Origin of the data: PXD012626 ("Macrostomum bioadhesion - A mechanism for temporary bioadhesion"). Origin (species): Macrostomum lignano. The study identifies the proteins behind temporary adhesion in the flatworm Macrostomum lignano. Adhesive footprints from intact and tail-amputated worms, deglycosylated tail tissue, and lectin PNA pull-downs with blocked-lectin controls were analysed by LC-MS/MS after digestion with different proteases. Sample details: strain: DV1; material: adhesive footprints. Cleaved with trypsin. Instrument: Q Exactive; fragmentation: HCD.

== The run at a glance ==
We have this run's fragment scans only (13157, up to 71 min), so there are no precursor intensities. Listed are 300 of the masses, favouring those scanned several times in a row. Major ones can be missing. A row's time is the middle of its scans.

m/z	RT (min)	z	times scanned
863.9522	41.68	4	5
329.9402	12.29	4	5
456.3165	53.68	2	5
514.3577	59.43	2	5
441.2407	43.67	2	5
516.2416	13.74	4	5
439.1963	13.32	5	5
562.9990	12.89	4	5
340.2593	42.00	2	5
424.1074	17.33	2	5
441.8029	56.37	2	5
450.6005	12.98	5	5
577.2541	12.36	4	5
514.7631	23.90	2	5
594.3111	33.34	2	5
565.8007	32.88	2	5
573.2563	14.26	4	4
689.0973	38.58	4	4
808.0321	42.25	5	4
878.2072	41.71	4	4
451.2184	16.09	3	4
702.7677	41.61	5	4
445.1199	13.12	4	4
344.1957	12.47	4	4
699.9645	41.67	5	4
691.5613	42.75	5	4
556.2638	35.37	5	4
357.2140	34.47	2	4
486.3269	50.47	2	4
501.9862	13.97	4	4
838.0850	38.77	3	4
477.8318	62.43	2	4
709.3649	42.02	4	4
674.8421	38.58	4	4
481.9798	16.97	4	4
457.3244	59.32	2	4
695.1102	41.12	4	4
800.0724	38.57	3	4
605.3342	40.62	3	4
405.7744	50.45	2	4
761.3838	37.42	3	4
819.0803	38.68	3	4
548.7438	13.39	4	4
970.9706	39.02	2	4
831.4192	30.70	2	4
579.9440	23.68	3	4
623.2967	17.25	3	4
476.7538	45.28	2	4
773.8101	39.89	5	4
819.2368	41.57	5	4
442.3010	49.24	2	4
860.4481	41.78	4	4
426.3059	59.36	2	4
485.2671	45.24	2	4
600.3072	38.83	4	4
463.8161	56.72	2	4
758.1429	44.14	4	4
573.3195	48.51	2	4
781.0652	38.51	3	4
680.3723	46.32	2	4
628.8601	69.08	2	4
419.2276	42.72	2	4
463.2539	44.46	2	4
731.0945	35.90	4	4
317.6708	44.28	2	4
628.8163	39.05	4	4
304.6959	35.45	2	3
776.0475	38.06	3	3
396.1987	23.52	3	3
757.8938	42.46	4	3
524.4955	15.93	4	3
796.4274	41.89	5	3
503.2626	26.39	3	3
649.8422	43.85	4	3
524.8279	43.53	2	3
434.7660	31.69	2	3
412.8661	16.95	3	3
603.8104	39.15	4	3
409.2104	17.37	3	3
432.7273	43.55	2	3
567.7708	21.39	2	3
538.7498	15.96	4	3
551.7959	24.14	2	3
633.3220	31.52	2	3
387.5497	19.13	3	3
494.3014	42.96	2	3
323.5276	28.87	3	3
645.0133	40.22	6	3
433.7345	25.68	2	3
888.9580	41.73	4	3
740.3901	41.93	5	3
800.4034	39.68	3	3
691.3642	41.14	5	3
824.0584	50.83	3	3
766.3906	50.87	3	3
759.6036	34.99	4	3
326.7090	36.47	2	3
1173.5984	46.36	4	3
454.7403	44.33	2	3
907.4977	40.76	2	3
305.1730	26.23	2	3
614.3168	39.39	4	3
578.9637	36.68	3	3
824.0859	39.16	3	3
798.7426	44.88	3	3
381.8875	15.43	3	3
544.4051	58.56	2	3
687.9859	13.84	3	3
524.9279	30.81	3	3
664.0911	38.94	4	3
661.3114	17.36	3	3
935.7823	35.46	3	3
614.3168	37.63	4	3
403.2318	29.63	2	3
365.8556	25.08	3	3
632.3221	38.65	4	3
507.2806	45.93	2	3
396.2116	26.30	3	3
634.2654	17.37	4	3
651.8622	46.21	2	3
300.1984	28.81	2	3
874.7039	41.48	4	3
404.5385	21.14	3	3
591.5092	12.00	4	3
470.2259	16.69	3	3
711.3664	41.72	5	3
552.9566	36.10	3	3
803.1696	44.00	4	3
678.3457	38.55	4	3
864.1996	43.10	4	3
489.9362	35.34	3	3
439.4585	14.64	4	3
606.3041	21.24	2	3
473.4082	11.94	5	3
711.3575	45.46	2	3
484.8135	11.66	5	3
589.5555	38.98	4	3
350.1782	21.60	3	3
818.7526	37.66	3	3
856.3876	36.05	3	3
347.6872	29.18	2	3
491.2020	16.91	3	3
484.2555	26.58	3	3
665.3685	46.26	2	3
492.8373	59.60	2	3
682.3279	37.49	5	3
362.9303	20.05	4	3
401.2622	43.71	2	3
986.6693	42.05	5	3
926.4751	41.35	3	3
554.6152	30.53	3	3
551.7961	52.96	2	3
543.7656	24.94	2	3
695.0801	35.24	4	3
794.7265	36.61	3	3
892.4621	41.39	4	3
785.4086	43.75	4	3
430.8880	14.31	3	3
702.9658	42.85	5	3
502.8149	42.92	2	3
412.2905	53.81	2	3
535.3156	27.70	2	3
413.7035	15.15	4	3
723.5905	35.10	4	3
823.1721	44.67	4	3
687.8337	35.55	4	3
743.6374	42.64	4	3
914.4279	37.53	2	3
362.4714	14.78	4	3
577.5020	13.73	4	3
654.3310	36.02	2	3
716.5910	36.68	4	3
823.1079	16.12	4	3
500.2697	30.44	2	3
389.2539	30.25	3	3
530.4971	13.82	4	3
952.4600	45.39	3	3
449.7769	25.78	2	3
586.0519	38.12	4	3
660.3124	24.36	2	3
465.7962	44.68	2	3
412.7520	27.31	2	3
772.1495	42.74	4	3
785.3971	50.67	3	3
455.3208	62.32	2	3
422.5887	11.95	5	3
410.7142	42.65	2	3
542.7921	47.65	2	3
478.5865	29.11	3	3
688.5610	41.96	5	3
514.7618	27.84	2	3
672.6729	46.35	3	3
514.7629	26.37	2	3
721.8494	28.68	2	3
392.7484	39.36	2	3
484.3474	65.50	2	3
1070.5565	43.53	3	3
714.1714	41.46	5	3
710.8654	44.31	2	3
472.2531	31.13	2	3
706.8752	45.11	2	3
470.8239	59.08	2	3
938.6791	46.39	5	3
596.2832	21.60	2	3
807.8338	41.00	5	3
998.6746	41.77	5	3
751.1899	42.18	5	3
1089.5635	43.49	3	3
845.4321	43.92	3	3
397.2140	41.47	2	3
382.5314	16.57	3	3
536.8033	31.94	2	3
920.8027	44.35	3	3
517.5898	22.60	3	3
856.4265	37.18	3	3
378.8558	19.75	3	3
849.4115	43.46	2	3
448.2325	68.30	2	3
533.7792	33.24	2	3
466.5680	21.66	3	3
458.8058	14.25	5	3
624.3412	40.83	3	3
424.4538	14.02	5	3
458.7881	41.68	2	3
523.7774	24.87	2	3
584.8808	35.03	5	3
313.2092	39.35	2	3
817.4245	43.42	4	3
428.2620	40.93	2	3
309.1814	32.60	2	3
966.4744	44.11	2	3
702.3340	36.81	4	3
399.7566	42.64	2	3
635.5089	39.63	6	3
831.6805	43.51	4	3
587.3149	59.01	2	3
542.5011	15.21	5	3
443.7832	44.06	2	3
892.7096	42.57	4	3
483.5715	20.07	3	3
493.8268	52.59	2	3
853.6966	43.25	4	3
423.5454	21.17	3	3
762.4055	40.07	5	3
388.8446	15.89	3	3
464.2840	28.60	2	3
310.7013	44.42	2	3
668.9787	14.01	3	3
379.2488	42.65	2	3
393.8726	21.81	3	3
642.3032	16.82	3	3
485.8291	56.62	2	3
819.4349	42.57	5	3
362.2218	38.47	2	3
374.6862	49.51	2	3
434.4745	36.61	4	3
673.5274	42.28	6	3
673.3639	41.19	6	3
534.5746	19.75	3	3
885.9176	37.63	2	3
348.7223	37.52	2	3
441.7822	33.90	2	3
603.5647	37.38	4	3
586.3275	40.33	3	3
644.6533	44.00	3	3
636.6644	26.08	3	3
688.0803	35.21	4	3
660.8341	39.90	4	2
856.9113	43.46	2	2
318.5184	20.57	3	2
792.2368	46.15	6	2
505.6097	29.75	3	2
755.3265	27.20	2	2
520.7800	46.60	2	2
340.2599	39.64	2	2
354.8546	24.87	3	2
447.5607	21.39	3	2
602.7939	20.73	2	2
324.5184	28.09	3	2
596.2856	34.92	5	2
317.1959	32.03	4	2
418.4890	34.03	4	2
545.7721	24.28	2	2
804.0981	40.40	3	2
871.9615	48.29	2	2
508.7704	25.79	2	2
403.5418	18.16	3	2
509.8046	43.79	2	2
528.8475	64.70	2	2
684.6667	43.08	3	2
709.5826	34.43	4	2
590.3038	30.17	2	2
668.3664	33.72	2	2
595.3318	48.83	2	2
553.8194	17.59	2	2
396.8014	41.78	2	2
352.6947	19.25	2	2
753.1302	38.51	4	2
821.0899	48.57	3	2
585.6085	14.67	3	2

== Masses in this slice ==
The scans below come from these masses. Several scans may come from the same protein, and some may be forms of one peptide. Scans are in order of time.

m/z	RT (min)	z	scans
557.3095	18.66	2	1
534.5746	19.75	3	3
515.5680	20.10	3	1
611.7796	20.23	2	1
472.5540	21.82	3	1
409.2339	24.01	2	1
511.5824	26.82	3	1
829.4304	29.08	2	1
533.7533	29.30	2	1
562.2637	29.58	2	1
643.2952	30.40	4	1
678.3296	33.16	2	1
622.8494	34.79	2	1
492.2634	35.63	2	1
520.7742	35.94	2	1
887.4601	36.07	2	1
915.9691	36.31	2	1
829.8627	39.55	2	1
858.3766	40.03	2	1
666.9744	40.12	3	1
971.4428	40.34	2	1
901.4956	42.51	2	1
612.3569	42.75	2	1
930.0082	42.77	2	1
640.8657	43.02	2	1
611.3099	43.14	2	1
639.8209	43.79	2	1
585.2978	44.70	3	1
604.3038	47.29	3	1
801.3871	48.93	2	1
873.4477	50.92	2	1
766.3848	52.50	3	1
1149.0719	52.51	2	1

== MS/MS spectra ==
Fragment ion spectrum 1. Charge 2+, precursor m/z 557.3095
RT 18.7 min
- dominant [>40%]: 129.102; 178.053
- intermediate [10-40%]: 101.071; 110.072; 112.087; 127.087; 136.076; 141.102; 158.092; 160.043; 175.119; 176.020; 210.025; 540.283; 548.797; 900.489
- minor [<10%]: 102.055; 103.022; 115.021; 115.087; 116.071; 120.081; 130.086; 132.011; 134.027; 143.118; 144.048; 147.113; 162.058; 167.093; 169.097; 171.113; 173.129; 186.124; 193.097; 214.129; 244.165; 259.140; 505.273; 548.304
Identified fragments:
y1+	175.12
y5+	505.27
y9+	900.49
b1+	214.13
y1-NH3+	158.09
y2-NH3+	259.14
parent-H2O++	548.30
parent-NH3++	548.80
Imm-R-NH3	112.09
Likeliest peptide: (+57.02)-RPNLAASATR [40%]; else something else [60%]

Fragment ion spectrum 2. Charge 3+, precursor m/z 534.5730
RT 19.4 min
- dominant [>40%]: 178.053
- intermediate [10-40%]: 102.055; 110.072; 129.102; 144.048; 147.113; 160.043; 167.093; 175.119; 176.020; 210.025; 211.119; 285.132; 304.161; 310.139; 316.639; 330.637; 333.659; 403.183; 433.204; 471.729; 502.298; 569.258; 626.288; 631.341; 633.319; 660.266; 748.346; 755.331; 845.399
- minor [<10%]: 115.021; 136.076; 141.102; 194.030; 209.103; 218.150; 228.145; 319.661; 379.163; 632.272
Identified fragments:
y1+	175.12
y2+	304.16
y3+	433.20
y5+	633.32
y6+	748.35
y7+	845.40
y8++	471.73
b2+	209.10
b3+	403.18
b5+	660.27
b5++	330.64
b6++	379.16
a5+	632.27
internal PPD	310.14
Imm-E	102.06
Imm-H	110.07
Likeliest peptide: AHH(+57.02)PC(+57.02)PPDSIEER [75%]; else (+57.02)-AHHPC(+57.02)PPDSIEER [10%]; else AH(+57.02)HPC(+57.02)PPDSIEER [5%]
Too few site-determining ions to place the modification firmly.

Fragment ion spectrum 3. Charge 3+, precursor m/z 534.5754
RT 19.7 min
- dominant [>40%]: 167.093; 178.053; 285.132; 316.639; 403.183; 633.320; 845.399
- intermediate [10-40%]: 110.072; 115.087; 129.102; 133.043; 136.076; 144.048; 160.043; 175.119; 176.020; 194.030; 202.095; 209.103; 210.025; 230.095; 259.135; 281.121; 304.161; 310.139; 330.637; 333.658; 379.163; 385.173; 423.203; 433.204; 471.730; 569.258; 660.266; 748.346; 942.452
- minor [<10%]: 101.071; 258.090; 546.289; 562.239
Identified fragments:
y1+	175.12
y2+	304.16
y3+	433.20
y4+	546.29
y5+	633.32
y6+	748.35
y7+	845.40
y7++	423.20
y8+	942.45
y8++	471.73
b2+	209.10
b3+	403.18
b3++	202.10
b5+	660.27
b5++	330.64
b6++	379.16
b3-H2O+	385.17
internal PC(+57.02)-CO	230.10
internal PC(+57.02)	258.09
internal PPD	310.14
Imm-H	110.07
Imm-C(cam)	133.04
Likeliest peptide: AHH(+57.02)PC(+57.02)PPDSIEER [65%]; else something else [35%]

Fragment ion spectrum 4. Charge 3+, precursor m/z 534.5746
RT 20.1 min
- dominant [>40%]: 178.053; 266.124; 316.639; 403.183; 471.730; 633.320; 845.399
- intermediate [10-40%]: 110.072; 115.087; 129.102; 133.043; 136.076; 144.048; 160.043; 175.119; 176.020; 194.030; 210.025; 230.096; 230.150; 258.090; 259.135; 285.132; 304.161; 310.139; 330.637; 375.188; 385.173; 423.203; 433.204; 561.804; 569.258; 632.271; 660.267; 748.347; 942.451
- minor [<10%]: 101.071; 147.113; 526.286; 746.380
Identified fragments:
y1+	175.12
y2+	304.16
y3+	433.20
y5+	633.32
y6+	748.35
y7+	845.40
y7++	423.20
y8+	942.45
y8++	471.73
b2+	266.12
b3+	403.18
b5+	660.27
b5++	330.64
b3-H2O+	385.17
a1+	101.07
a3+	375.19
a5+	632.27
internal PC(+57.02)-CO	230.10
internal PC(+57.02)	258.09
internal PPD	310.14
Imm-H	110.07
Imm-C(cam)	133.04
Likeliest peptide: (+57.02)-AHHPC(+57.02)PPDSIEER [50%]; else AH(+57.02)HPC(+57.02)PPDSIEER [25%]; else something else [25%]
Too few site-determining ions to place the modification firmly.

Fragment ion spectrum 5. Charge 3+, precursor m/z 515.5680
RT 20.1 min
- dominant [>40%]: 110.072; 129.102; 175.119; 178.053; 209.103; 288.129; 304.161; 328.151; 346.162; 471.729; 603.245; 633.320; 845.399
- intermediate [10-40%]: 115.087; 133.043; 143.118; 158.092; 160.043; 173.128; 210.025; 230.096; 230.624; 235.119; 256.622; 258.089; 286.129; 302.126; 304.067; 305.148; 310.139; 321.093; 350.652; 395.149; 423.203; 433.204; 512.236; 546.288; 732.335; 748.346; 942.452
Identified fragments:
y1+	175.12
y2+	304.16
y3+	433.20
y4+	546.29
y5+	633.32
y6+	748.35
y7+	845.40
y7++	423.20
y8+	942.45
y8++	471.73
b2+	209.10
b3+	346.16
b5+	603.25
b5++	302.13
b6++	350.65
y1-NH3+	158.09
b3-H2O+	328.15
internal PC(+57.02)-CO	230.10
internal HP	235.12
internal PC(+57.02)	258.09
internal PPD	310.14
internal HPC(+57.02)	395.15
Imm-H	110.07
Imm-C(cam)	133.04
Likeliest peptide: AHHPC(+57.02)PPDSIEER [99%]

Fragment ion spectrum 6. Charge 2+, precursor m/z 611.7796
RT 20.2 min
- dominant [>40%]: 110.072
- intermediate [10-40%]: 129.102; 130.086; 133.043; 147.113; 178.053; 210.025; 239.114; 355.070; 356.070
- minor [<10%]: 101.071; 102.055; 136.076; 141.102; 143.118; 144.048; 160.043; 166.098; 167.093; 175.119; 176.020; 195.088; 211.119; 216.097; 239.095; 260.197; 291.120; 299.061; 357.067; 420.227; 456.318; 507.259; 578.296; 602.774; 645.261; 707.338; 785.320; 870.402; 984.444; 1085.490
Identified fragments:
y1+	147.11
y2+	260.20
y3+	420.23
y4+	507.26
y5+	578.30
y6+	707.34
y7+	870.40
y8+	984.44
y9+	1085.49
b2+	239.11
b5+	645.26
y1-H2O+	129.10
y1-NH3+	130.09
b7-H2O+	785.32
a2+	211.12
parent-H2O++	602.77
internal TN	216.10
Imm-E	102.06
Imm-H	110.07
Imm-C(cam)	133.04
Imm-Y	136.08
Likeliest peptide: HTNYEASC(+57.02)LK [99%]

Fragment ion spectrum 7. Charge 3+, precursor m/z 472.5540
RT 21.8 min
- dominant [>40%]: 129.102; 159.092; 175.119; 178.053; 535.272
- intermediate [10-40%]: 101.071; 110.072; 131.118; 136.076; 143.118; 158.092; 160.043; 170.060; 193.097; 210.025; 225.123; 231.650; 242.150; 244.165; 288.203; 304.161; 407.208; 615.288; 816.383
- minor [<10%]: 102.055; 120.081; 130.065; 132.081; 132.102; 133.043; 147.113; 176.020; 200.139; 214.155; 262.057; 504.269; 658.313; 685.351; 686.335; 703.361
Identified fragments:
y1+	175.12
y2+	304.16
y7+	816.38
y9++	535.27
y10++	615.29
y1-NH3+	158.09
Imm-Q	101.07
Imm-E	102.06
Imm-C(cam)	133.04
Imm-W	159.09
Likeliest peptide: WC(+57.02)PRPQSAEER [99%]

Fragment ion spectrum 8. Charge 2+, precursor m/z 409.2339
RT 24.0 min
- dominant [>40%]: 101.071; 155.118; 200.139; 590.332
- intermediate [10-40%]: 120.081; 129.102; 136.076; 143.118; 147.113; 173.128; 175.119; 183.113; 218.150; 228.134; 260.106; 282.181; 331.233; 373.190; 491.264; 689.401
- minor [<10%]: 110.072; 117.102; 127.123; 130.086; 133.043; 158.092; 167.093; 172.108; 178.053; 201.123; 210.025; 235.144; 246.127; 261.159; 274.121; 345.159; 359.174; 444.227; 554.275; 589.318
Identified fragments:
y1+	147.11
y2+	218.15
y3+	331.23
y4+	491.26
y5+	590.33
y6+	689.40
b2+	228.13
y1-H2O+	129.10
y1-NH3+	130.09
y2-NH3+	201.12
a1+	101.07
a2+	200.14
internal C(+57.02)L-CO	246.13
internal VC(+57.02)	260.11
internal C(+57.02)L	274.12
internal C(+57.02)LA	345.16
internal VVC(+57.02)	359.17
internal VC(+57.02)L	373.19
internal VC(+57.02)LA	444.23
Imm-C(cam)	133.04
Likeliest peptide: (+57.02)-AVVC(+57.02)LAK [85%]; else something else [15%]

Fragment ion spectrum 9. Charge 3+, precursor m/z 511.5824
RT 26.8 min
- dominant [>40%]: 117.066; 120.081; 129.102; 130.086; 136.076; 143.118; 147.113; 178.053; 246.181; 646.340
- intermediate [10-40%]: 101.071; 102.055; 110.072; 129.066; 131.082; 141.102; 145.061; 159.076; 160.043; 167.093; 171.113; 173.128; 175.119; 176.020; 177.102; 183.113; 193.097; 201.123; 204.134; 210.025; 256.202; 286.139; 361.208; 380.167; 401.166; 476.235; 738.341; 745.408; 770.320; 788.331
Identified fragments:
y1+	147.11
y2+	246.18
y3+	361.21
y4+	476.24
y6+	646.34
y7+	745.41
b2+	145.06
b7+	788.33
y1-H2O+	129.10
y1-NH3+	130.09
b7-H2O+	770.32
a2+	117.07
internal SA-CO	131.08
internal GI-CO	143.12
internal SA	159.08
internal GI	171.11
internal TV-CO	173.13
internal TV-H2O	183.11
internal TV	201.12
internal GID	286.14
internal ANH(+57.02)	380.17
internal GIDD	401.17
Imm-H	110.07
Imm-Y	136.08
Likeliest peptide: GSANH(+57.02)YTVGIDDVK [60%]; else (+57.02)-GSANHYTVGIDDVK [10%]; else something else [30%]
Too few site-determining ions to place the modification firmly.

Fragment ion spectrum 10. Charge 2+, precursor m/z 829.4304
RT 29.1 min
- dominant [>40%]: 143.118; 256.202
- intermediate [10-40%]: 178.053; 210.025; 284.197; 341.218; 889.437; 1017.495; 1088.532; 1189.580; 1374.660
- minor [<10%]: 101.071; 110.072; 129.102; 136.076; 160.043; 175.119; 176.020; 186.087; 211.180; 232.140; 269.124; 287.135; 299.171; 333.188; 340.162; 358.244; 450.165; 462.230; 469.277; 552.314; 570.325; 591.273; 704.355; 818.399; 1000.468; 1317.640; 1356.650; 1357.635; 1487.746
Identified fragments:
y1+	175.12
y2+	232.14
y3+	333.19
y4+	462.23
y5+	591.27
y6+	704.36
y7+	818.40
y8+	889.44
y9+	1017.50
y10+	1088.53
y11+	1189.58
y12+	1317.64
y13+	1374.66
y14+	1487.75
b2+	284.20
b3+	341.22
b4+	469.28
b5+	570.33
y9-NH3+	1000.47
y13-H2O+	1356.65
y13-NH3+	1357.64
b5-H2O+	552.31
a1+	143.12
a2+	256.20
internal GQ	186.09
internal GQT-H2O	269.12
internal GQT	287.14
internal LGQ	299.17
Imm-Q	101.07
Likeliest peptide: (+57.02)-ILGQTAQANLEETGR [60%]; else something else [40%]

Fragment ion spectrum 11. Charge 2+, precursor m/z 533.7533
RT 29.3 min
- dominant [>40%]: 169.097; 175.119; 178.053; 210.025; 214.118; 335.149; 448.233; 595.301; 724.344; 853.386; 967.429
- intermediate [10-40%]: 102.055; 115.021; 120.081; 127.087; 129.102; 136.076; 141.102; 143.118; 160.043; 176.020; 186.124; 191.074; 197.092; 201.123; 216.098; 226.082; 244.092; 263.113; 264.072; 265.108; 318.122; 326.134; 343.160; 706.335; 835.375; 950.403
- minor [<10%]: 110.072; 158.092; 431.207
Identified fragments:
y1+	175.12
y2+	335.15
y3+	448.23
y4+	595.30
y5+	724.34
y6+	853.39
y7+	967.43
b2+	214.12
b3+	343.16
y1-NH3+	158.09
y2-NH3+	318.12
y3-NH3+	431.21
y5-H2O+	706.34
y6-H2O+	835.38
y7-NH3+	950.40
b2-NH3+	197.09
b3-NH3+	326.13
a2+	186.12
internal NE-CO	216.10
internal NE-H2O	226.08
internal NE	244.09
Imm-E	102.06
Imm-F	120.08
Likeliest peptide: VNEEFLC(+57.02)R [99%]

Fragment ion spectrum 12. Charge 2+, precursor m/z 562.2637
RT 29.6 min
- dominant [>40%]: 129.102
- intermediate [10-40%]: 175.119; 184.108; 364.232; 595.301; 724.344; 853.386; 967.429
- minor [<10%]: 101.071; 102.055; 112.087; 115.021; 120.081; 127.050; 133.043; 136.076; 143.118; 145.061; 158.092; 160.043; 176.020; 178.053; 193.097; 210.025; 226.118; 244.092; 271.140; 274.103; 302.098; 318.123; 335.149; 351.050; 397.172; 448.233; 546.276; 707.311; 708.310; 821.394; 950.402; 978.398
Compared with scan 11, the neutral mass is about 57.02 Da heavier. The peaks in common include scan 11's y1+, y2+, y3+, y4+, y5+, y6+ and y7+. Shifted by that mass: that scan's b2+ to 271.14.
Identified fragments:
y1+	175.12
y2+	335.15
y3+	448.23
y4+	595.30
y5+	724.34
y6+	853.39
y7+	967.43
b2+	271.14
y1-NH3+	158.09
y2-NH3+	318.12
y5-NH3+	707.31
y7-NH3+	950.40
a1+	129.10
internal NE	244.09
Imm-E	102.06
Imm-R-NH3	112.09
Imm-F	120.08
Imm-C(cam)	133.04
Likeliest peptide: (+57.02)-VNEEFLC(+57.02)R [90%]

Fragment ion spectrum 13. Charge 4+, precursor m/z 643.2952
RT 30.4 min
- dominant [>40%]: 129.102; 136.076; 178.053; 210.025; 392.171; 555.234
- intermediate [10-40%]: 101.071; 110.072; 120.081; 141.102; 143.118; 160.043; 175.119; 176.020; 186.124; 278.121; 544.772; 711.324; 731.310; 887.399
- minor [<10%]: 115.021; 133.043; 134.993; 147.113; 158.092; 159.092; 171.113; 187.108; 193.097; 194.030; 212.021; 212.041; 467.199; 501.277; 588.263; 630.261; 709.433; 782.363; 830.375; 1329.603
Identified fragments:
y1+	175.12
y3+	392.17
y4+	555.23
y4++	278.12
y6+	711.32
y7+	782.36
b5+	467.20
b6+	630.26
b7+	731.31
b8+	830.38
b9+	887.40
b13+	1329.60
y1-NH3+	158.09
internal GI-CO	143.12
internal GI	171.11
Imm-H	110.07
Imm-C(cam)	133.04
Imm-Y	136.08
Likeliest peptide: GSANHYTVGIDDVKESDAGVYGC(+57.02)R [90%]

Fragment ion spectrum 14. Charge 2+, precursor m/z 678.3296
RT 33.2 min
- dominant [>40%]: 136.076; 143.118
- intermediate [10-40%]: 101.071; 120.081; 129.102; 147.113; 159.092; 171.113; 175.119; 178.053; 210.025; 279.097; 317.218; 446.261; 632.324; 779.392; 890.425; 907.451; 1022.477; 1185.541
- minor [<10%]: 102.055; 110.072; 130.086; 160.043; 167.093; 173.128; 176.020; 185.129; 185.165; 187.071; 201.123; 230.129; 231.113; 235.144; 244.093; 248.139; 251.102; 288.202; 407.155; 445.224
Identified fragments:
y1+	147.11
y3+	317.22
y4+	446.26
y6+	632.32
y7+	779.39
y8+	907.45
y9+	1022.48
y10+	1185.54
b2+	171.11
y1-H2O+	129.10
y1-NH3+	130.09
y8-NH3+	890.43
y8-H2O++	445.22
a2+	143.12
internal GE	187.07
internal DQ	244.09
internal YD-CO	251.10
internal YD	279.10
internal YDQ	407.16
Imm-Q	101.07
Imm-E	102.06
Imm-F	120.08
Imm-Y	136.08
Likeliest peptide: AVYDQFGEEGLK [99%]

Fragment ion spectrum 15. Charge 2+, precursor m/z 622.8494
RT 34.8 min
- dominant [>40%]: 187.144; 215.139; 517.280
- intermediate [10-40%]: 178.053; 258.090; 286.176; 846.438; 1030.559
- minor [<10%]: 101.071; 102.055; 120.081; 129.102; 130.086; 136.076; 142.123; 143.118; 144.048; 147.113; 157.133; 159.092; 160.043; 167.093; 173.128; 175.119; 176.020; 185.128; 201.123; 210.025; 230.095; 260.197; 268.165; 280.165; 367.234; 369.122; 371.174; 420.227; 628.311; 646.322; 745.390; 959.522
Identified fragments:
y1+	147.11
y2+	260.20
y3+	420.23
y4+	517.28
y5+	646.32
y6+	745.39
y7+	846.44
y8+	959.52
y9+	1030.56
b2+	215.14
b3+	286.18
y1-H2O+	129.10
y1-NH3+	130.09
y5-H2O+	628.31
b3-H2O+	268.17
a2+	187.14
internal IA-CO	157.13
internal TV-CO	173.13
internal IA	185.13
internal TV	201.12
internal PC(+57.02)-CO	230.10
internal PC(+57.02)	258.09
internal PC(+57.02)I	371.17
Imm-E	102.06
Likeliest peptide: TIALTVEPC(+57.02)IK [99%]

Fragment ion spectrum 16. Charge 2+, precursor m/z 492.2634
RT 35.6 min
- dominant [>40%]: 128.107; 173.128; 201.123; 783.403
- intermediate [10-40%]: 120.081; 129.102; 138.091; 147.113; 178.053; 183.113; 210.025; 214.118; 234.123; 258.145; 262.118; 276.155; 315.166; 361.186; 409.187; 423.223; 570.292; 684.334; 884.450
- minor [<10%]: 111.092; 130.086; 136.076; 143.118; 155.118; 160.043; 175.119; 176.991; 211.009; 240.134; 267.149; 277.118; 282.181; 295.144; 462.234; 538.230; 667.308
Identified fragments:
y1+	147.11
y2+	276.16
y3+	423.22
y4+	570.29
y5+	684.33
y6+	783.40
y7+	884.45
b2+	201.12
y1-H2O+	129.10
y1-NH3+	130.09
y2-H2O+	258.15
y5-NH3+	667.31
b2-H2O+	183.11
b3-H2O+	282.18
a2+	173.13
internal VN	214.12
internal NF-CO	234.12
internal NF	262.12
internal FF-CO	267.15
internal FE	277.12
internal FF	295.14
internal TVN	315.17
internal VNF	361.19
internal NFF	409.19
internal TVNF	462.23
internal NFFE	538.23
Imm-F	120.08
Likeliest peptide: VTVNFFEK [99%]

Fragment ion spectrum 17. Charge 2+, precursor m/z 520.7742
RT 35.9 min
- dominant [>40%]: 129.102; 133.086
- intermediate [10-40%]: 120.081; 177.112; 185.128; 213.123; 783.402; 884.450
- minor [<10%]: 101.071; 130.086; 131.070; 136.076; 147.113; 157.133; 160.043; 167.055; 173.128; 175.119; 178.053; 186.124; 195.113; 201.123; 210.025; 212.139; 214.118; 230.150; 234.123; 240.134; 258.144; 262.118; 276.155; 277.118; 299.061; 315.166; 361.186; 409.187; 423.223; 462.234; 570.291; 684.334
Compared with scan 16, the neutral mass is about 57.02 Da heavier. The peaks in common include scan 16's y1+, y2+, y3+, y4+, y5+, y6+ and y7+. Shifted by that mass: scan 16's b2+ to 258.14.
Identified fragments:
y1+	147.11
y2+	276.16
y3+	423.22
y4+	570.29
y5+	684.33
y6+	783.40
y7+	884.45
b2+	258.14
y1-NH3+	130.09
b2-H2O+	240.13
a1+	129.10
a2+	230.15
internal TV-CO	173.13
internal VN-CO	186.12
internal TV	201.12
internal VN	214.12
internal NF-CO	234.12
internal NF	262.12
internal FE	277.12
internal TVN	315.17
internal VNF	361.19
internal NFF	409.19
internal TVNF	462.23
Imm-F	120.08
Likeliest peptide: (+57.02)-VTVNFFEK [90%]

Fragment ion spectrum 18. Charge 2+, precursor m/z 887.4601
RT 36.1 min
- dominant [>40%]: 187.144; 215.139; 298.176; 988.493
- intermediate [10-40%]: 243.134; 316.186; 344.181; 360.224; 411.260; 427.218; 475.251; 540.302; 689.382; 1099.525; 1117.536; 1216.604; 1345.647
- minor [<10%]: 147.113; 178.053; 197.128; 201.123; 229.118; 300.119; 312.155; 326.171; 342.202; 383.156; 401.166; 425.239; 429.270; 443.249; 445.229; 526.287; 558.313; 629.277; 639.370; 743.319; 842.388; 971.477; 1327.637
Identified fragments:
y1+	147.11
y3+	360.22
y4+	475.25
y6+	689.38
y9+	988.49
y10+	1117.54
y11+	1216.60
y12+	1345.65
b2+	215.14
b3+	316.19
b4+	429.27
b5+	558.31
y10-H2O+	1099.53
y12-H2O+	1327.64
b2-H2O+	197.13
b3-H2O+	298.18
b4-H2O+	411.26
b5-H2O+	540.30
b6-H2O+	639.37
a2+	187.14
internal EV-CO	201.12
internal EV	229.12
internal LE	243.13
internal PSD	300.12
internal VEP	326.17
internal LEV	342.20
internal TLE	344.18
internal PSDT	401.17
internal TLEV	443.25
internal PSDTID	629.28
Likeliest peptide: TITLEVEPSDTIDNVK [99%]

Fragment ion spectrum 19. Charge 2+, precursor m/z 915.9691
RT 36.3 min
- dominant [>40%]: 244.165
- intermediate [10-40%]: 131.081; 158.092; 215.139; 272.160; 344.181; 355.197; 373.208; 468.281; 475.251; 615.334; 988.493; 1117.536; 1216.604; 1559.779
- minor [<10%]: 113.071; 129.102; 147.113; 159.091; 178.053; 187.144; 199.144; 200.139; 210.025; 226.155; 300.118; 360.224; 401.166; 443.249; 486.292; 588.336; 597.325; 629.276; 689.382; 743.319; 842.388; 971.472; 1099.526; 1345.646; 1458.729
Relative to scan 18, this peptide measures about 57.02 Da heavier. The peaks in common include scan 18's y1+, y3+, y4+, y6+, y9+, y10+, y11+ and y12+. Moved by the same mass: that scan's b2+ to 272.16, b3+ to 373.21, b4+ to 486.29, b5+ to 615.33.
Identified fragments:
y1+	147.11
y3+	360.22
y4+	475.25
y5+	588.34
y6+	689.38
y9+	988.49
y10+	1117.54
y11+	1216.60
y12+	1345.65
y13+	1458.73
y14+	1559.78
b2+	272.16
b3+	373.21
b4+	486.29
b5+	615.33
y1-H2O+	129.10
y9-NH3+	971.47
y10-H2O+	1099.53
b3-H2O+	355.20
b4-H2O+	468.28
b5-H2O+	597.33
a1+	131.08
a2+	244.17
internal IT-CO	187.14
internal IT	215.14
internal PSD	300.12
internal TLE	344.18
internal PSDT	401.17
internal TLEV	443.25
internal PSDTID	629.28
Likeliest peptide: (+57.02)-TITLEVEPSDTIDNVK [65%]; else something else [35%]

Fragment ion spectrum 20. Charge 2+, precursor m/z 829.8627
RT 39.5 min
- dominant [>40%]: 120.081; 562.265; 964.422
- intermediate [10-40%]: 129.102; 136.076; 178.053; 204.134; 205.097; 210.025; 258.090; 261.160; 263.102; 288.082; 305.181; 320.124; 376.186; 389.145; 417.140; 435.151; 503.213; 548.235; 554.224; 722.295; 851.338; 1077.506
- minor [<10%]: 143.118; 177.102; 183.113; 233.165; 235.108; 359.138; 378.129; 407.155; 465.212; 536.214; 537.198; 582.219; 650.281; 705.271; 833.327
Identified fragments:
y2+	204.13
y3+	305.18
y4+	465.21
y5+	562.27
y6+	722.30
y7+	851.34
y8+	964.42
y9+	1077.51
b2+	205.10
b3+	320.12
b4+	435.15
b5+	582.22
y1-H2O+	129.10
y6-NH3+	705.27
y7-H2O+	833.33
b4-H2O+	417.14
a2+	177.10
a4+	407.16
a5+	554.22
internal FL-CO	233.17
internal DF-CO	235.11
internal C(+57.02)P	258.09
internal FL	261.16
internal DF	263.10
internal GDD	288.08
internal PC(+57.02)T	359.14
internal DFL	376.19
internal DDF	378.13
Imm-F	120.08
Likeliest peptide: FGDDFLLEC(+57.02)PC(+57.02)TGK [99%]

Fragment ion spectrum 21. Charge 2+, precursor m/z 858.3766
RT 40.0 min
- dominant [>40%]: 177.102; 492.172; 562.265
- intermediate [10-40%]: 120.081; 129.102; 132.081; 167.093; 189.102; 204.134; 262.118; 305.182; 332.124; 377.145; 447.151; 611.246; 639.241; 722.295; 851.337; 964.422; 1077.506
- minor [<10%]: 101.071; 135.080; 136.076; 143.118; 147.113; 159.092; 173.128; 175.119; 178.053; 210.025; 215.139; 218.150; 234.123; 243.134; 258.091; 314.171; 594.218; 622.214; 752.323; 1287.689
Against scan 20, this peptide measures about 57.03 Da heavier. Shared peaks include that scan's y2+, y3+, y5+, y6+, y7+, y8+ and y9+. Moved by the same mass: that scan's b2+ to 262.12, b3+ to 377.15, b4+ to 492.17, b5+ to 639.24.
Identified fragments:
y1+	147.11
y2+	204.13
y3+	305.18
y5+	562.27
y6+	722.30
y7+	851.34
y8+	964.42
y9+	1077.51
b2+	262.12
b3+	377.15
b4+	492.17
b5+	639.24
b6+	752.32
y1-H2O+	129.10
a1+	177.10
a2+	234.12
a5+	611.25
internal LE-CO	215.14
internal LE	243.13
internal C(+57.02)P	258.09
Imm-F	120.08
Likeliest peptide: (+57.02)-FGDDFLLEC(+57.02)PC(+57.02)TGK [75%]; else something else [25%]

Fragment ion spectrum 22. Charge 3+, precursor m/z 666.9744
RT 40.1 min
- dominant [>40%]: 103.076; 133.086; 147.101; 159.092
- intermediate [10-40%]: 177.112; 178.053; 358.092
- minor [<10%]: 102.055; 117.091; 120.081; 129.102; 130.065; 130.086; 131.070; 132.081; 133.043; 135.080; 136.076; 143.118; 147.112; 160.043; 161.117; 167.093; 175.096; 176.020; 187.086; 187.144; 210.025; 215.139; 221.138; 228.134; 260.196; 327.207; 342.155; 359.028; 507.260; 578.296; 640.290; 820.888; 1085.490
Identified fragments:
y1+	147.11
y2+	260.20
y4+	507.26
y5+	578.30
y9+	1085.49
y10++	640.29
y13++	820.89
y1-H2O+	129.10
y1-NH3+	130.09
Imm-E	102.06
Imm-F	120.08
Imm-C(cam)	133.04
Imm-Y	136.08
Imm-W	159.09
Likeliest peptide: DGWTLFH(+57.02)TNYEASC(+57.02)LK [40%]; else something else [60%]

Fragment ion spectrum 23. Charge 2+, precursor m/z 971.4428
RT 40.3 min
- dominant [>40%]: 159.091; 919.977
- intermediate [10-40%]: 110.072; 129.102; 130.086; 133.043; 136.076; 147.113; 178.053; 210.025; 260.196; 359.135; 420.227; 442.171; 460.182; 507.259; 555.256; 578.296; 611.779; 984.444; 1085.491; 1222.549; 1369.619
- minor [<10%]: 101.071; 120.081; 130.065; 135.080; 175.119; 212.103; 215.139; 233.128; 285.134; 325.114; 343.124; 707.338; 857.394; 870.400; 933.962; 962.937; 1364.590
Against scan 6, this peptide measures about 719.33 Da heavier. Recurring here: scan 6's y2+, y3+, y4+, y5+, y6+, y7+, y8+ and y9+. Shifted by that mass: scan 6's b5+ to 1364.59 (b11+ here).
Identified fragments:
y1+	147.11
y2+	260.20
y3+	420.23
y4+	507.26
y5+	578.30
y6+	707.34
y7+	870.40
y8+	984.44
y9+	1085.49
y10+	1222.55
y10++	611.78
y11+	1369.62
b3+	359.14
b4+	460.18
b7+	857.39
b11+	1364.59
y1-H2O+	129.10
y1-NH3+	130.09
b4-H2O+	442.17
b5-H2O+	555.26
parent-NH3++	962.94
internal TL	215.14
internal FH	285.13
Imm-H	110.07
Imm-F	120.08
Imm-C(cam)	133.04
Imm-Y	136.08
Imm-W	159.09
Likeliest peptide: DGWTLFHTNYEASC(+57.02)LK [99%]

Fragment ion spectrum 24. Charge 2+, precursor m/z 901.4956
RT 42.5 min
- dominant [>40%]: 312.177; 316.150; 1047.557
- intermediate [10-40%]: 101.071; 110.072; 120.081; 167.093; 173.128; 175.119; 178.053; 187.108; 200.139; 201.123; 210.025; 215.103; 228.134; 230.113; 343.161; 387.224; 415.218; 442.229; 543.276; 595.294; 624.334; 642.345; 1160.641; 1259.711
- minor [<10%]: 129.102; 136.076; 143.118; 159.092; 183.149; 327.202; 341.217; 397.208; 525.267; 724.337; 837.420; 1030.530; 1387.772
Identified fragments:
y1+	175.12
y2+	312.18
y5+	595.29
y6+	724.34
y7+	837.42
y9+	1047.56
y10+	1160.64
y11+	1259.71
y12+	1387.77
b2+	201.12
b3+	316.15
b4+	415.22
b5+	543.28
b6+	642.35
y9-NH3+	1030.53
b4-H2O+	397.21
b5-H2O+	525.27
b6-H2O+	624.33
a2+	173.13
a4+	387.22
internal DV-CO	187.11
internal VQ-CO	200.14
internal DV	215.10
internal VQ	228.13
internal VQV	327.20
internal QVL	341.22
internal DVQ	343.16
internal DVQV	442.23
Imm-Q	101.07
Imm-H	110.07
Likeliest peptide: SIDVQVLPLLEPADHR [99%]

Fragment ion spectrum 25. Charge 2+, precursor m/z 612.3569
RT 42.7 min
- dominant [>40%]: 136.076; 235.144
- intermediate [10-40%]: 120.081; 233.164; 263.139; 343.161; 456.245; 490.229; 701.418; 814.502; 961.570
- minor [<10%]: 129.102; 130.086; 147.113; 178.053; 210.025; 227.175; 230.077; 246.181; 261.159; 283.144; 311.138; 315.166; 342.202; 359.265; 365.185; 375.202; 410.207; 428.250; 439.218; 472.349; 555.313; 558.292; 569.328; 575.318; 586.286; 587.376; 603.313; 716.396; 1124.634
Identified fragments:
y1+	147.11
y2+	246.18
y3+	359.27
y4+	472.35
y5+	587.38
y6+	701.42
y7+	814.50
y8+	961.57
y9+	1124.63
b2+	263.14
b3+	410.21
y1-H2O+	129.10
y1-NH3+	130.09
a2+	235.14
internal LI	227.18
internal ND	230.08
internal FI-CO	233.16
internal FI	261.16
internal YF-CO	283.14
internal YF	311.14
internal DLI	342.20
internal IND	343.16
internal FIN	375.20
internal INDL	456.25
internal FIND	490.23
Imm-F	120.08
Imm-Y	136.08
Likeliest peptide: VYFINDLIVK [99%]

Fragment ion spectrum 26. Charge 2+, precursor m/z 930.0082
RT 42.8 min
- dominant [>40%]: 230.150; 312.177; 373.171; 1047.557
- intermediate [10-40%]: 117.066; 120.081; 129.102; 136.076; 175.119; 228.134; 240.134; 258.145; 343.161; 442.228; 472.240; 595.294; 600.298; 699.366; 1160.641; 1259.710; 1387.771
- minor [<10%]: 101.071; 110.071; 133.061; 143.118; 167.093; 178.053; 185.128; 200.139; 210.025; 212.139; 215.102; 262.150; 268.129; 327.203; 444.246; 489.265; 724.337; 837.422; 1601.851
Relative to scan 24, the neutral mass is about 57.03 Da heavier. The peaks in common include that scan's y2+, y5+, y6+, y7+, y9+, y10+, y11+ and y12+. Shifted by that mass: that scan's b2+ to 258.15, b3+ to 373.17, b4+ to 472.24, b5+ to 600.30, b6+ to 699.37.
Identified fragments:
y1+	175.12
y2+	312.18
y5+	595.29
y6+	724.34
y7+	837.42
y9+	1047.56
y10+	1160.64
y11+	1259.71
y12+	1387.77
y14+	1601.85
b2+	258.15
b3+	373.17
b4+	472.24
b5+	600.30
b6+	699.37
b2-H2O+	240.13
a1+	117.07
a2+	230.15
a4+	444.25
internal VQ-CO	200.14
internal DV	215.10
internal VQ	228.13
internal VQV	327.20
internal DVQ	343.16
internal DVQV	442.23
Imm-Q	101.07
Imm-H	110.07
Likeliest peptide: (+57.02)-SIDVQVLPLLEPADHR [75%]; else something else [25%]

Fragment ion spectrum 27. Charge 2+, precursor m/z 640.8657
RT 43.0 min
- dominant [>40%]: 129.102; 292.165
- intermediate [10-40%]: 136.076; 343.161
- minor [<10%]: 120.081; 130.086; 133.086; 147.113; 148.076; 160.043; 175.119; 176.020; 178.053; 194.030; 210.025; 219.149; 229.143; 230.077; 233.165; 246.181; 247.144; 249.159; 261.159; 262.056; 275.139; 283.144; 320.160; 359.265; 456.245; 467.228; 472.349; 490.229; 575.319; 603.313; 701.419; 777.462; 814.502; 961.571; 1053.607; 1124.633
Compared with scan 25, this peptide measures about 57.02 Da heavier. The peaks in common include scan 25's y1+, y2+, y3+, y4+, y6+, y7+, y8+ and y9+. Moved by the same mass: that scan's b2+ to 320.16, b3+ to 467.23.
Identified fragments:
y1+	147.11
y2+	246.18
y3+	359.27
y4+	472.35
y6+	701.42
y7+	814.50
y8+	961.57
y9+	1124.63
b2+	320.16
b3+	467.23
y1-NH3+	130.09
a1+	129.10
a2+	292.17
internal ND	230.08
internal FI-CO	233.17
internal FI	261.16
internal IND	343.16
internal INDL	456.25
internal FIND	490.23
Imm-F	120.08
Imm-Y	136.08
Likeliest peptide: (+57.02)-VYFINDLIVK [90%]

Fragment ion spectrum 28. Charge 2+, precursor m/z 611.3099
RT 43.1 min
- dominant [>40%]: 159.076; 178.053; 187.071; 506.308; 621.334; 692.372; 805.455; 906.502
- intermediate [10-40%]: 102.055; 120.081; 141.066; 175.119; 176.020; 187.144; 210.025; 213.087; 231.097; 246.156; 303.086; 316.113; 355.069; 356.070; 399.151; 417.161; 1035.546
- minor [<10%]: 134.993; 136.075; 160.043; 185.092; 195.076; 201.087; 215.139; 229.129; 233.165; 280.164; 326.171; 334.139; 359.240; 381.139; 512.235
Identified fragments:
y1+	175.12
y2+	246.16
y3+	359.24
y4+	506.31
y5+	621.33
y6+	692.37
y7+	805.46
y8+	906.50
y9+	1035.55
b2+	187.07
b3+	316.11
b4+	417.16
y2-NH3+	229.13
b4-H2O+	399.15
b5-H2O+	512.24
a2+	159.08
internal TL-CO	187.14
internal AE	201.09
internal ET-H2O	213.09
internal TL	215.14
internal ET	231.10
internal ADF	334.14
Imm-E	102.06
Imm-F	120.08
Likeliest peptide: DAETLADFLAR [99%]

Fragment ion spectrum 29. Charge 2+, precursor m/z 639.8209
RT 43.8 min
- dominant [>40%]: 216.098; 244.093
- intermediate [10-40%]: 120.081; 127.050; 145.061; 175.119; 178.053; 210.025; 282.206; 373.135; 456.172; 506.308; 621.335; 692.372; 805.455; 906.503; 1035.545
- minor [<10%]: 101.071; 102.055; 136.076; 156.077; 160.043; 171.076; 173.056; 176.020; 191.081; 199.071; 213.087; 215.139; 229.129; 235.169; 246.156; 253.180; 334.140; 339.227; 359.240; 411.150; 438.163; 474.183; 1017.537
Compared with scan 28, the neutral mass is about 57.02 Da heavier. The peaks in common include scan 28's y2+, y3+, y4+, y5+, y6+, y7+, y8+ and y9+. Moved by the same mass: scan 28's b2+ to 244.09, b3+ to 373.14, b4+ to 474.18.
Identified fragments:
y1+	175.12
y2+	246.16
y3+	359.24
y4+	506.31
y5+	621.34
y6+	692.37
y7+	805.46
y8+	906.50
y9+	1035.55
b1+	173.06
b2+	244.09
b3+	373.14
b4+	474.18
y2-NH3+	229.13
y9-H2O+	1017.54
b4-H2O+	456.17
a1+	145.06
a2+	216.10
internal TL	215.14
internal ADF	334.14
Imm-E	102.06
Imm-F	120.08
Likeliest peptide: (+57.02)-DAETLADFLAR [85%]; else something else [15%]

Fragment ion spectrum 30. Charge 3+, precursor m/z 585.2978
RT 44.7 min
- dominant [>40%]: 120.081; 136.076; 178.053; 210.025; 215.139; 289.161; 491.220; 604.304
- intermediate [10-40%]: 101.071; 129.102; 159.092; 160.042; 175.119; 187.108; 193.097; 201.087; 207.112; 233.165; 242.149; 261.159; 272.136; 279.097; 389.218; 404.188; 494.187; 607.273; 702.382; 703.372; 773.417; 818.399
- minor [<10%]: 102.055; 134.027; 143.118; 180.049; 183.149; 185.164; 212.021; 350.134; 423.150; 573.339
Identified fragments:
y1+	175.12
y2+	289.16
y3+	404.19
y4+	491.22
y5+	604.30
y6+	703.37
y7+	818.40
b2+	261.16
b3+	389.22
b5+	573.34
b6+	702.38
b7+	773.42
y2-NH3+	272.14
a2+	233.17
internal AE	201.09
internal LQ	242.15
internal YD	279.10
internal AYD	350.13
Imm-Q	101.07
Imm-E	102.06
Imm-F	120.08
Imm-Y	136.08
Likeliest peptide: FLQIAEAYDVLSDNR [99%]

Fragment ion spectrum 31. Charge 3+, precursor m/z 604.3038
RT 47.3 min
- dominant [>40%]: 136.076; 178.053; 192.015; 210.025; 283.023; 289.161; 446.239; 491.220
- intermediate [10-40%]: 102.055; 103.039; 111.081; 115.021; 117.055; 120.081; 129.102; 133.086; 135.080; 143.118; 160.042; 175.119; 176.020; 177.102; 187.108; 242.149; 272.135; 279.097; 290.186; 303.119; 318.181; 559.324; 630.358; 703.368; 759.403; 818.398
Against scan 30, the neutral mass is about 57.02 Da heavier. Recurring here: that scan's y1+, y2+, y4+, y6+ and y7+. Shifted by that mass: scan 30's b2+ to 318.18, b3+ to 446.24, b5+ to 630.36, b6+ to 759.40.
Identified fragments:
y1+	175.12
y2+	289.16
y4+	491.22
y6+	703.37
y7+	818.40
b2+	318.18
b3+	446.24
b4+	559.32
b5+	630.36
b6+	759.40
y2-NH3+	272.14
a1+	177.10
a2+	290.19
internal LQ	242.15
internal YD	279.10
Imm-E	102.06
Imm-F	120.08
Imm-Y	136.08
Likeliest peptide: (+57.02)-FLQIAEAYDVLSDNR [75%]; else something else [25%]

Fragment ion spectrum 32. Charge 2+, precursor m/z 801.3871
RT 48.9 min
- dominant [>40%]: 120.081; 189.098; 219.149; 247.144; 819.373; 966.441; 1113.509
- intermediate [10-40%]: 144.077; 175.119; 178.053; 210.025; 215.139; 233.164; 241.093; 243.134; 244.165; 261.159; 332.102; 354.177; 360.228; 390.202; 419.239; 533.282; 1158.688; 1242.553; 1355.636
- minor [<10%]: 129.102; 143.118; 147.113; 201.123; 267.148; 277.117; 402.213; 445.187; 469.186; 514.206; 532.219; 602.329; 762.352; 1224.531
Identified fragments:
y1+	175.12
y3+	419.24
y4+	533.28
y6+	762.35
y7+	819.37
y8+	966.44
y9+	1113.51
y10+	1242.55
y11+	1355.64
b2+	247.14
b3+	360.23
y3-NH3+	402.21
y10-H2O+	1224.53
a2+	219.15
internal LE-CO	215.14
internal FL-CO	233.16
internal LE	243.13
internal FL	261.16
internal EF	277.12
internal FLE	390.20
Imm-F	120.08
Likeliest peptide: VFLEFFGNDNPFR [99%]

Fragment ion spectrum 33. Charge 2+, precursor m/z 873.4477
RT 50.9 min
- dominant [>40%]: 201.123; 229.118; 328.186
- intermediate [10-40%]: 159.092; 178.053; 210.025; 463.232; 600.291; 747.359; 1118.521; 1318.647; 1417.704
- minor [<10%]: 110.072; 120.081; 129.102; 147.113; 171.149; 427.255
Identified fragments:
y1+	147.11
y4+	463.23
y5+	600.29
y6+	747.36
y9+	1118.52
y11+	1318.65
y12+	1417.70
b2+	229.12
b3+	328.19
b4+	427.26
y1-H2O+	129.10
a2+	201.12
Imm-H	110.07
Imm-F	120.08
Likeliest peptide: DLVVSLEEIFHGC(+57.02)VK at M+1 [99%]

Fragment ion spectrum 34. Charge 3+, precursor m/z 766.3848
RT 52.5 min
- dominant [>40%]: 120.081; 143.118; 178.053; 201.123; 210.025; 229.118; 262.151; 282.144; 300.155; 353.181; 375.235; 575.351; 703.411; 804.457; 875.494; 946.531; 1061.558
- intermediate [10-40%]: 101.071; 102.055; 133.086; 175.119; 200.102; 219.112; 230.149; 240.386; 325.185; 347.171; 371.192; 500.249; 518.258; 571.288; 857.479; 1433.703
Identified fragments:
y1+	175.12
y2+	262.15
y3+	375.24
y5+	575.35
y6+	703.41
y7+	804.46
y8+	875.49
y9+	946.53
y10+	1061.56
b2+	229.12
b3+	300.16
b4+	371.19
b5+	518.26
y8-H2O+	857.48
b3-H2O+	282.14
b4-H2O+	353.18
b5-H2O+	500.25
b6-H2O+	571.29
a1+	102.06
a2+	201.12
internal AQ	200.10
internal AF	219.11
internal FAQ	347.17
Imm-Q	101.07
Imm-F	120.08
Likeliest peptide: EVAAFAQFGSDLDAATQSLLSR [99%]

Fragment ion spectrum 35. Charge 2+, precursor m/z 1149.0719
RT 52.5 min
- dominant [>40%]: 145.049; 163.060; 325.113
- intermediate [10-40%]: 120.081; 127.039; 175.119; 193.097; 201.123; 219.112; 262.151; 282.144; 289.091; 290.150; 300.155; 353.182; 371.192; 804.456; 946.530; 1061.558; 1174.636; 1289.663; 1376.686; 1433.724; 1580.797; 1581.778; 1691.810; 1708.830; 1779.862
The same neutral mass as scan 34, in a different charge state and at about the same time. Recurring here: scan 34's b3+, b4+, y1+, y2+, y7+, y9+ and y10+.
Identified fragments:
y1+	175.12
y2+	262.15
y7+	804.46
y9+	946.53
y10+	1061.56
y11+	1174.64
y12+	1289.66
y13+	1376.69
y14+	1433.72
y15+	1580.80
y16+	1708.83
y17+	1779.86
b3+	300.16
b4+	371.19
y16-NH3+	1691.81
b3-H2O+	282.14
b4-H2O+	353.18
a2+	201.12
internal AF	219.11
internal AAF	290.15
Imm-F	120.08
Likeliest peptide: EVAAFAQFGSDLDAATQSLLSR [99%]

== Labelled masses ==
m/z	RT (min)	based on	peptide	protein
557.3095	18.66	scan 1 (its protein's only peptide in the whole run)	(+57.02)-RPNLAASATR (only a guess)	Pulmonary surfactant-associated protein B (A0A267FH96), if the peptide is right (rests on one peptide)
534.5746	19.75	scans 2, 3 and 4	AHH(+57.02)PC(+57.02)PPDSIEER (site uncertain)	Ig-like domain-containing protein (A0A1I8I158)
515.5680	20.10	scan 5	AHHPC(+57.02)PPDSIEER	Ig-like domain-containing protein (A0A1I8I158)
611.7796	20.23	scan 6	HTNYEASC(+57.02)LK	Ig-like domain-containing protein (A0A1I8I158)
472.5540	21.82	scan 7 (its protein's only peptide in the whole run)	WC(+57.02)PRPQSAEER	Uncharacterized protein (A0A267GUP2) (rests on one peptide)
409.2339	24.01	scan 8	(+57.02)-AVVC(+57.02)LAK	Ig-like domain-containing protein (A0A1I8I158)
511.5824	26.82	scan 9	GSANH(+57.02)YTVGIDDVK (uncertain)	Ig-like domain-containing protein (A0A1I8I158), if the peptide is right
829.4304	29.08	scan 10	(+57.02)-ILGQTAQANLEETGR (uncertain)	ATP synthase subunit alpha (A0A1I8I806), if the peptide is right
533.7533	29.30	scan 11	VNEEFLC(+57.02)R	Ig-like domain-containing protein (A0A1I8I158)
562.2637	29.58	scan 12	(+57.02)-VNEEFLC(+57.02)R	Ig-like domain-containing protein (A0A1I8I158)
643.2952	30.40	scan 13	GSANHYTVGIDDVKESDAGVYGC(+57.02)R	Ig-like domain-containing protein (A0A1I8I158)
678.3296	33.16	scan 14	AVYDQFGEEGLK	Uncharacterized protein (A0A267F615)
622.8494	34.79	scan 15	TIALTVEPC(+57.02)IK	Ig-like domain-containing protein (A0A1I8I158)
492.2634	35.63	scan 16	VTVNFFEK	Ig-like domain-containing protein (A0A1I8I158)
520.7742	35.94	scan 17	(+57.02)-VTVNFFEK	Ig-like domain-containing protein (A0A1I8I158)
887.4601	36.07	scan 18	TITLEVEPSDTIDNVK	Ubiquitin-like domain-containing protein (A0A267GWY9)
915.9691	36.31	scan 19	(+57.02)-TITLEVEPSDTIDNVK (uncertain)	Ubiquitin-like domain-containing protein (A0A267GWY9), if the peptide is right
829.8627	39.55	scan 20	FGDDFLLEC(+57.02)PC(+57.02)TGK	Ig-like domain-containing protein (A0A1I8I158)
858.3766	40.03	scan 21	(+57.02)-FGDDFLLEC(+57.02)PC(+57.02)TGK (uncertain)	Ig-like domain-containing protein (A0A1I8I158), if the peptide is right
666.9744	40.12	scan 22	DGWTLFH(+57.02)TNYEASC(+57.02)LK (only a guess)	Ig-like domain-containing protein (A0A1I8I158), if the peptide is right
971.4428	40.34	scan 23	DGWTLFHTNYEASC(+57.02)LK	Ig-like domain-containing protein (A0A1I8I158)
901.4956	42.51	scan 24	SIDVQVLPLLEPADHR	Ig-like domain-containing protein (A0A1I8I158)
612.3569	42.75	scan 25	VYFINDLIVK	Ig-like domain-containing protein (A0A1I8I158)
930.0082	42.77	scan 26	(+57.02)-SIDVQVLPLLEPADHR (uncertain)	Ig-like domain-containing protein (A0A1I8I158), if the peptide is right
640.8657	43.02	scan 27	(+57.02)-VYFINDLIVK	Ig-like domain-containing protein (A0A1I8I158)
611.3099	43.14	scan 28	DAETLADFLAR	Ig-like domain-containing protein (A0A1I8I158)
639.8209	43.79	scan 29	(+57.02)-DAETLADFLAR	Ig-like domain-containing protein (A0A1I8I158)
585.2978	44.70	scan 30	FLQIAEAYDVLSDNR	Uncharacterized protein (A0A267F615)
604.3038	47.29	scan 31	(+57.02)-FLQIAEAYDVLSDNR (uncertain)	Uncharacterized protein (A0A267F615), if the peptide is right
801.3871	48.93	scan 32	VFLEFFGNDNPFR	Uncharacterized protein (A0A267F615)
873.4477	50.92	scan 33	DLVVSLEEIFHGC(+57.02)VK at M+1	Uncharacterized protein (A0A267F615)
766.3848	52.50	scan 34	EVAAFAQFGSDLDAATQSLLSR	ATP synthase subunit alpha (A0A1I8I806)
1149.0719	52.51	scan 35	EVAAFAQFGSDLDAATQSLLSR	ATP synthase subunit alpha (A0A1I8I806)

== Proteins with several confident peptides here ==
- Scans 2, 5, 6, 8, 11, 12, 13, 15, 16, 17, 20, 23, 24, 25, 27, 28 and 29: 12 peptides of Ig-like domain-containing protein (A0A1I8I158). These scans cover residues 31-46, 78-87, 274-286, 302-308, 408-415, 426-436, 469-482, 544-559, 592-602 and 613-644 of its 1248 residues. Scans 3, 4, 9, 21, 22 and 26 may belong here too.
- Scans 14, 30, 32 and 33: 4 peptides of Uncharacterized protein (BOX15_Mlig016125g1, A0A267F615). These scans cover residues 45-59, 62-73, 99-111 and 143-157 of its 315 residues. Scan 31 may belong here too.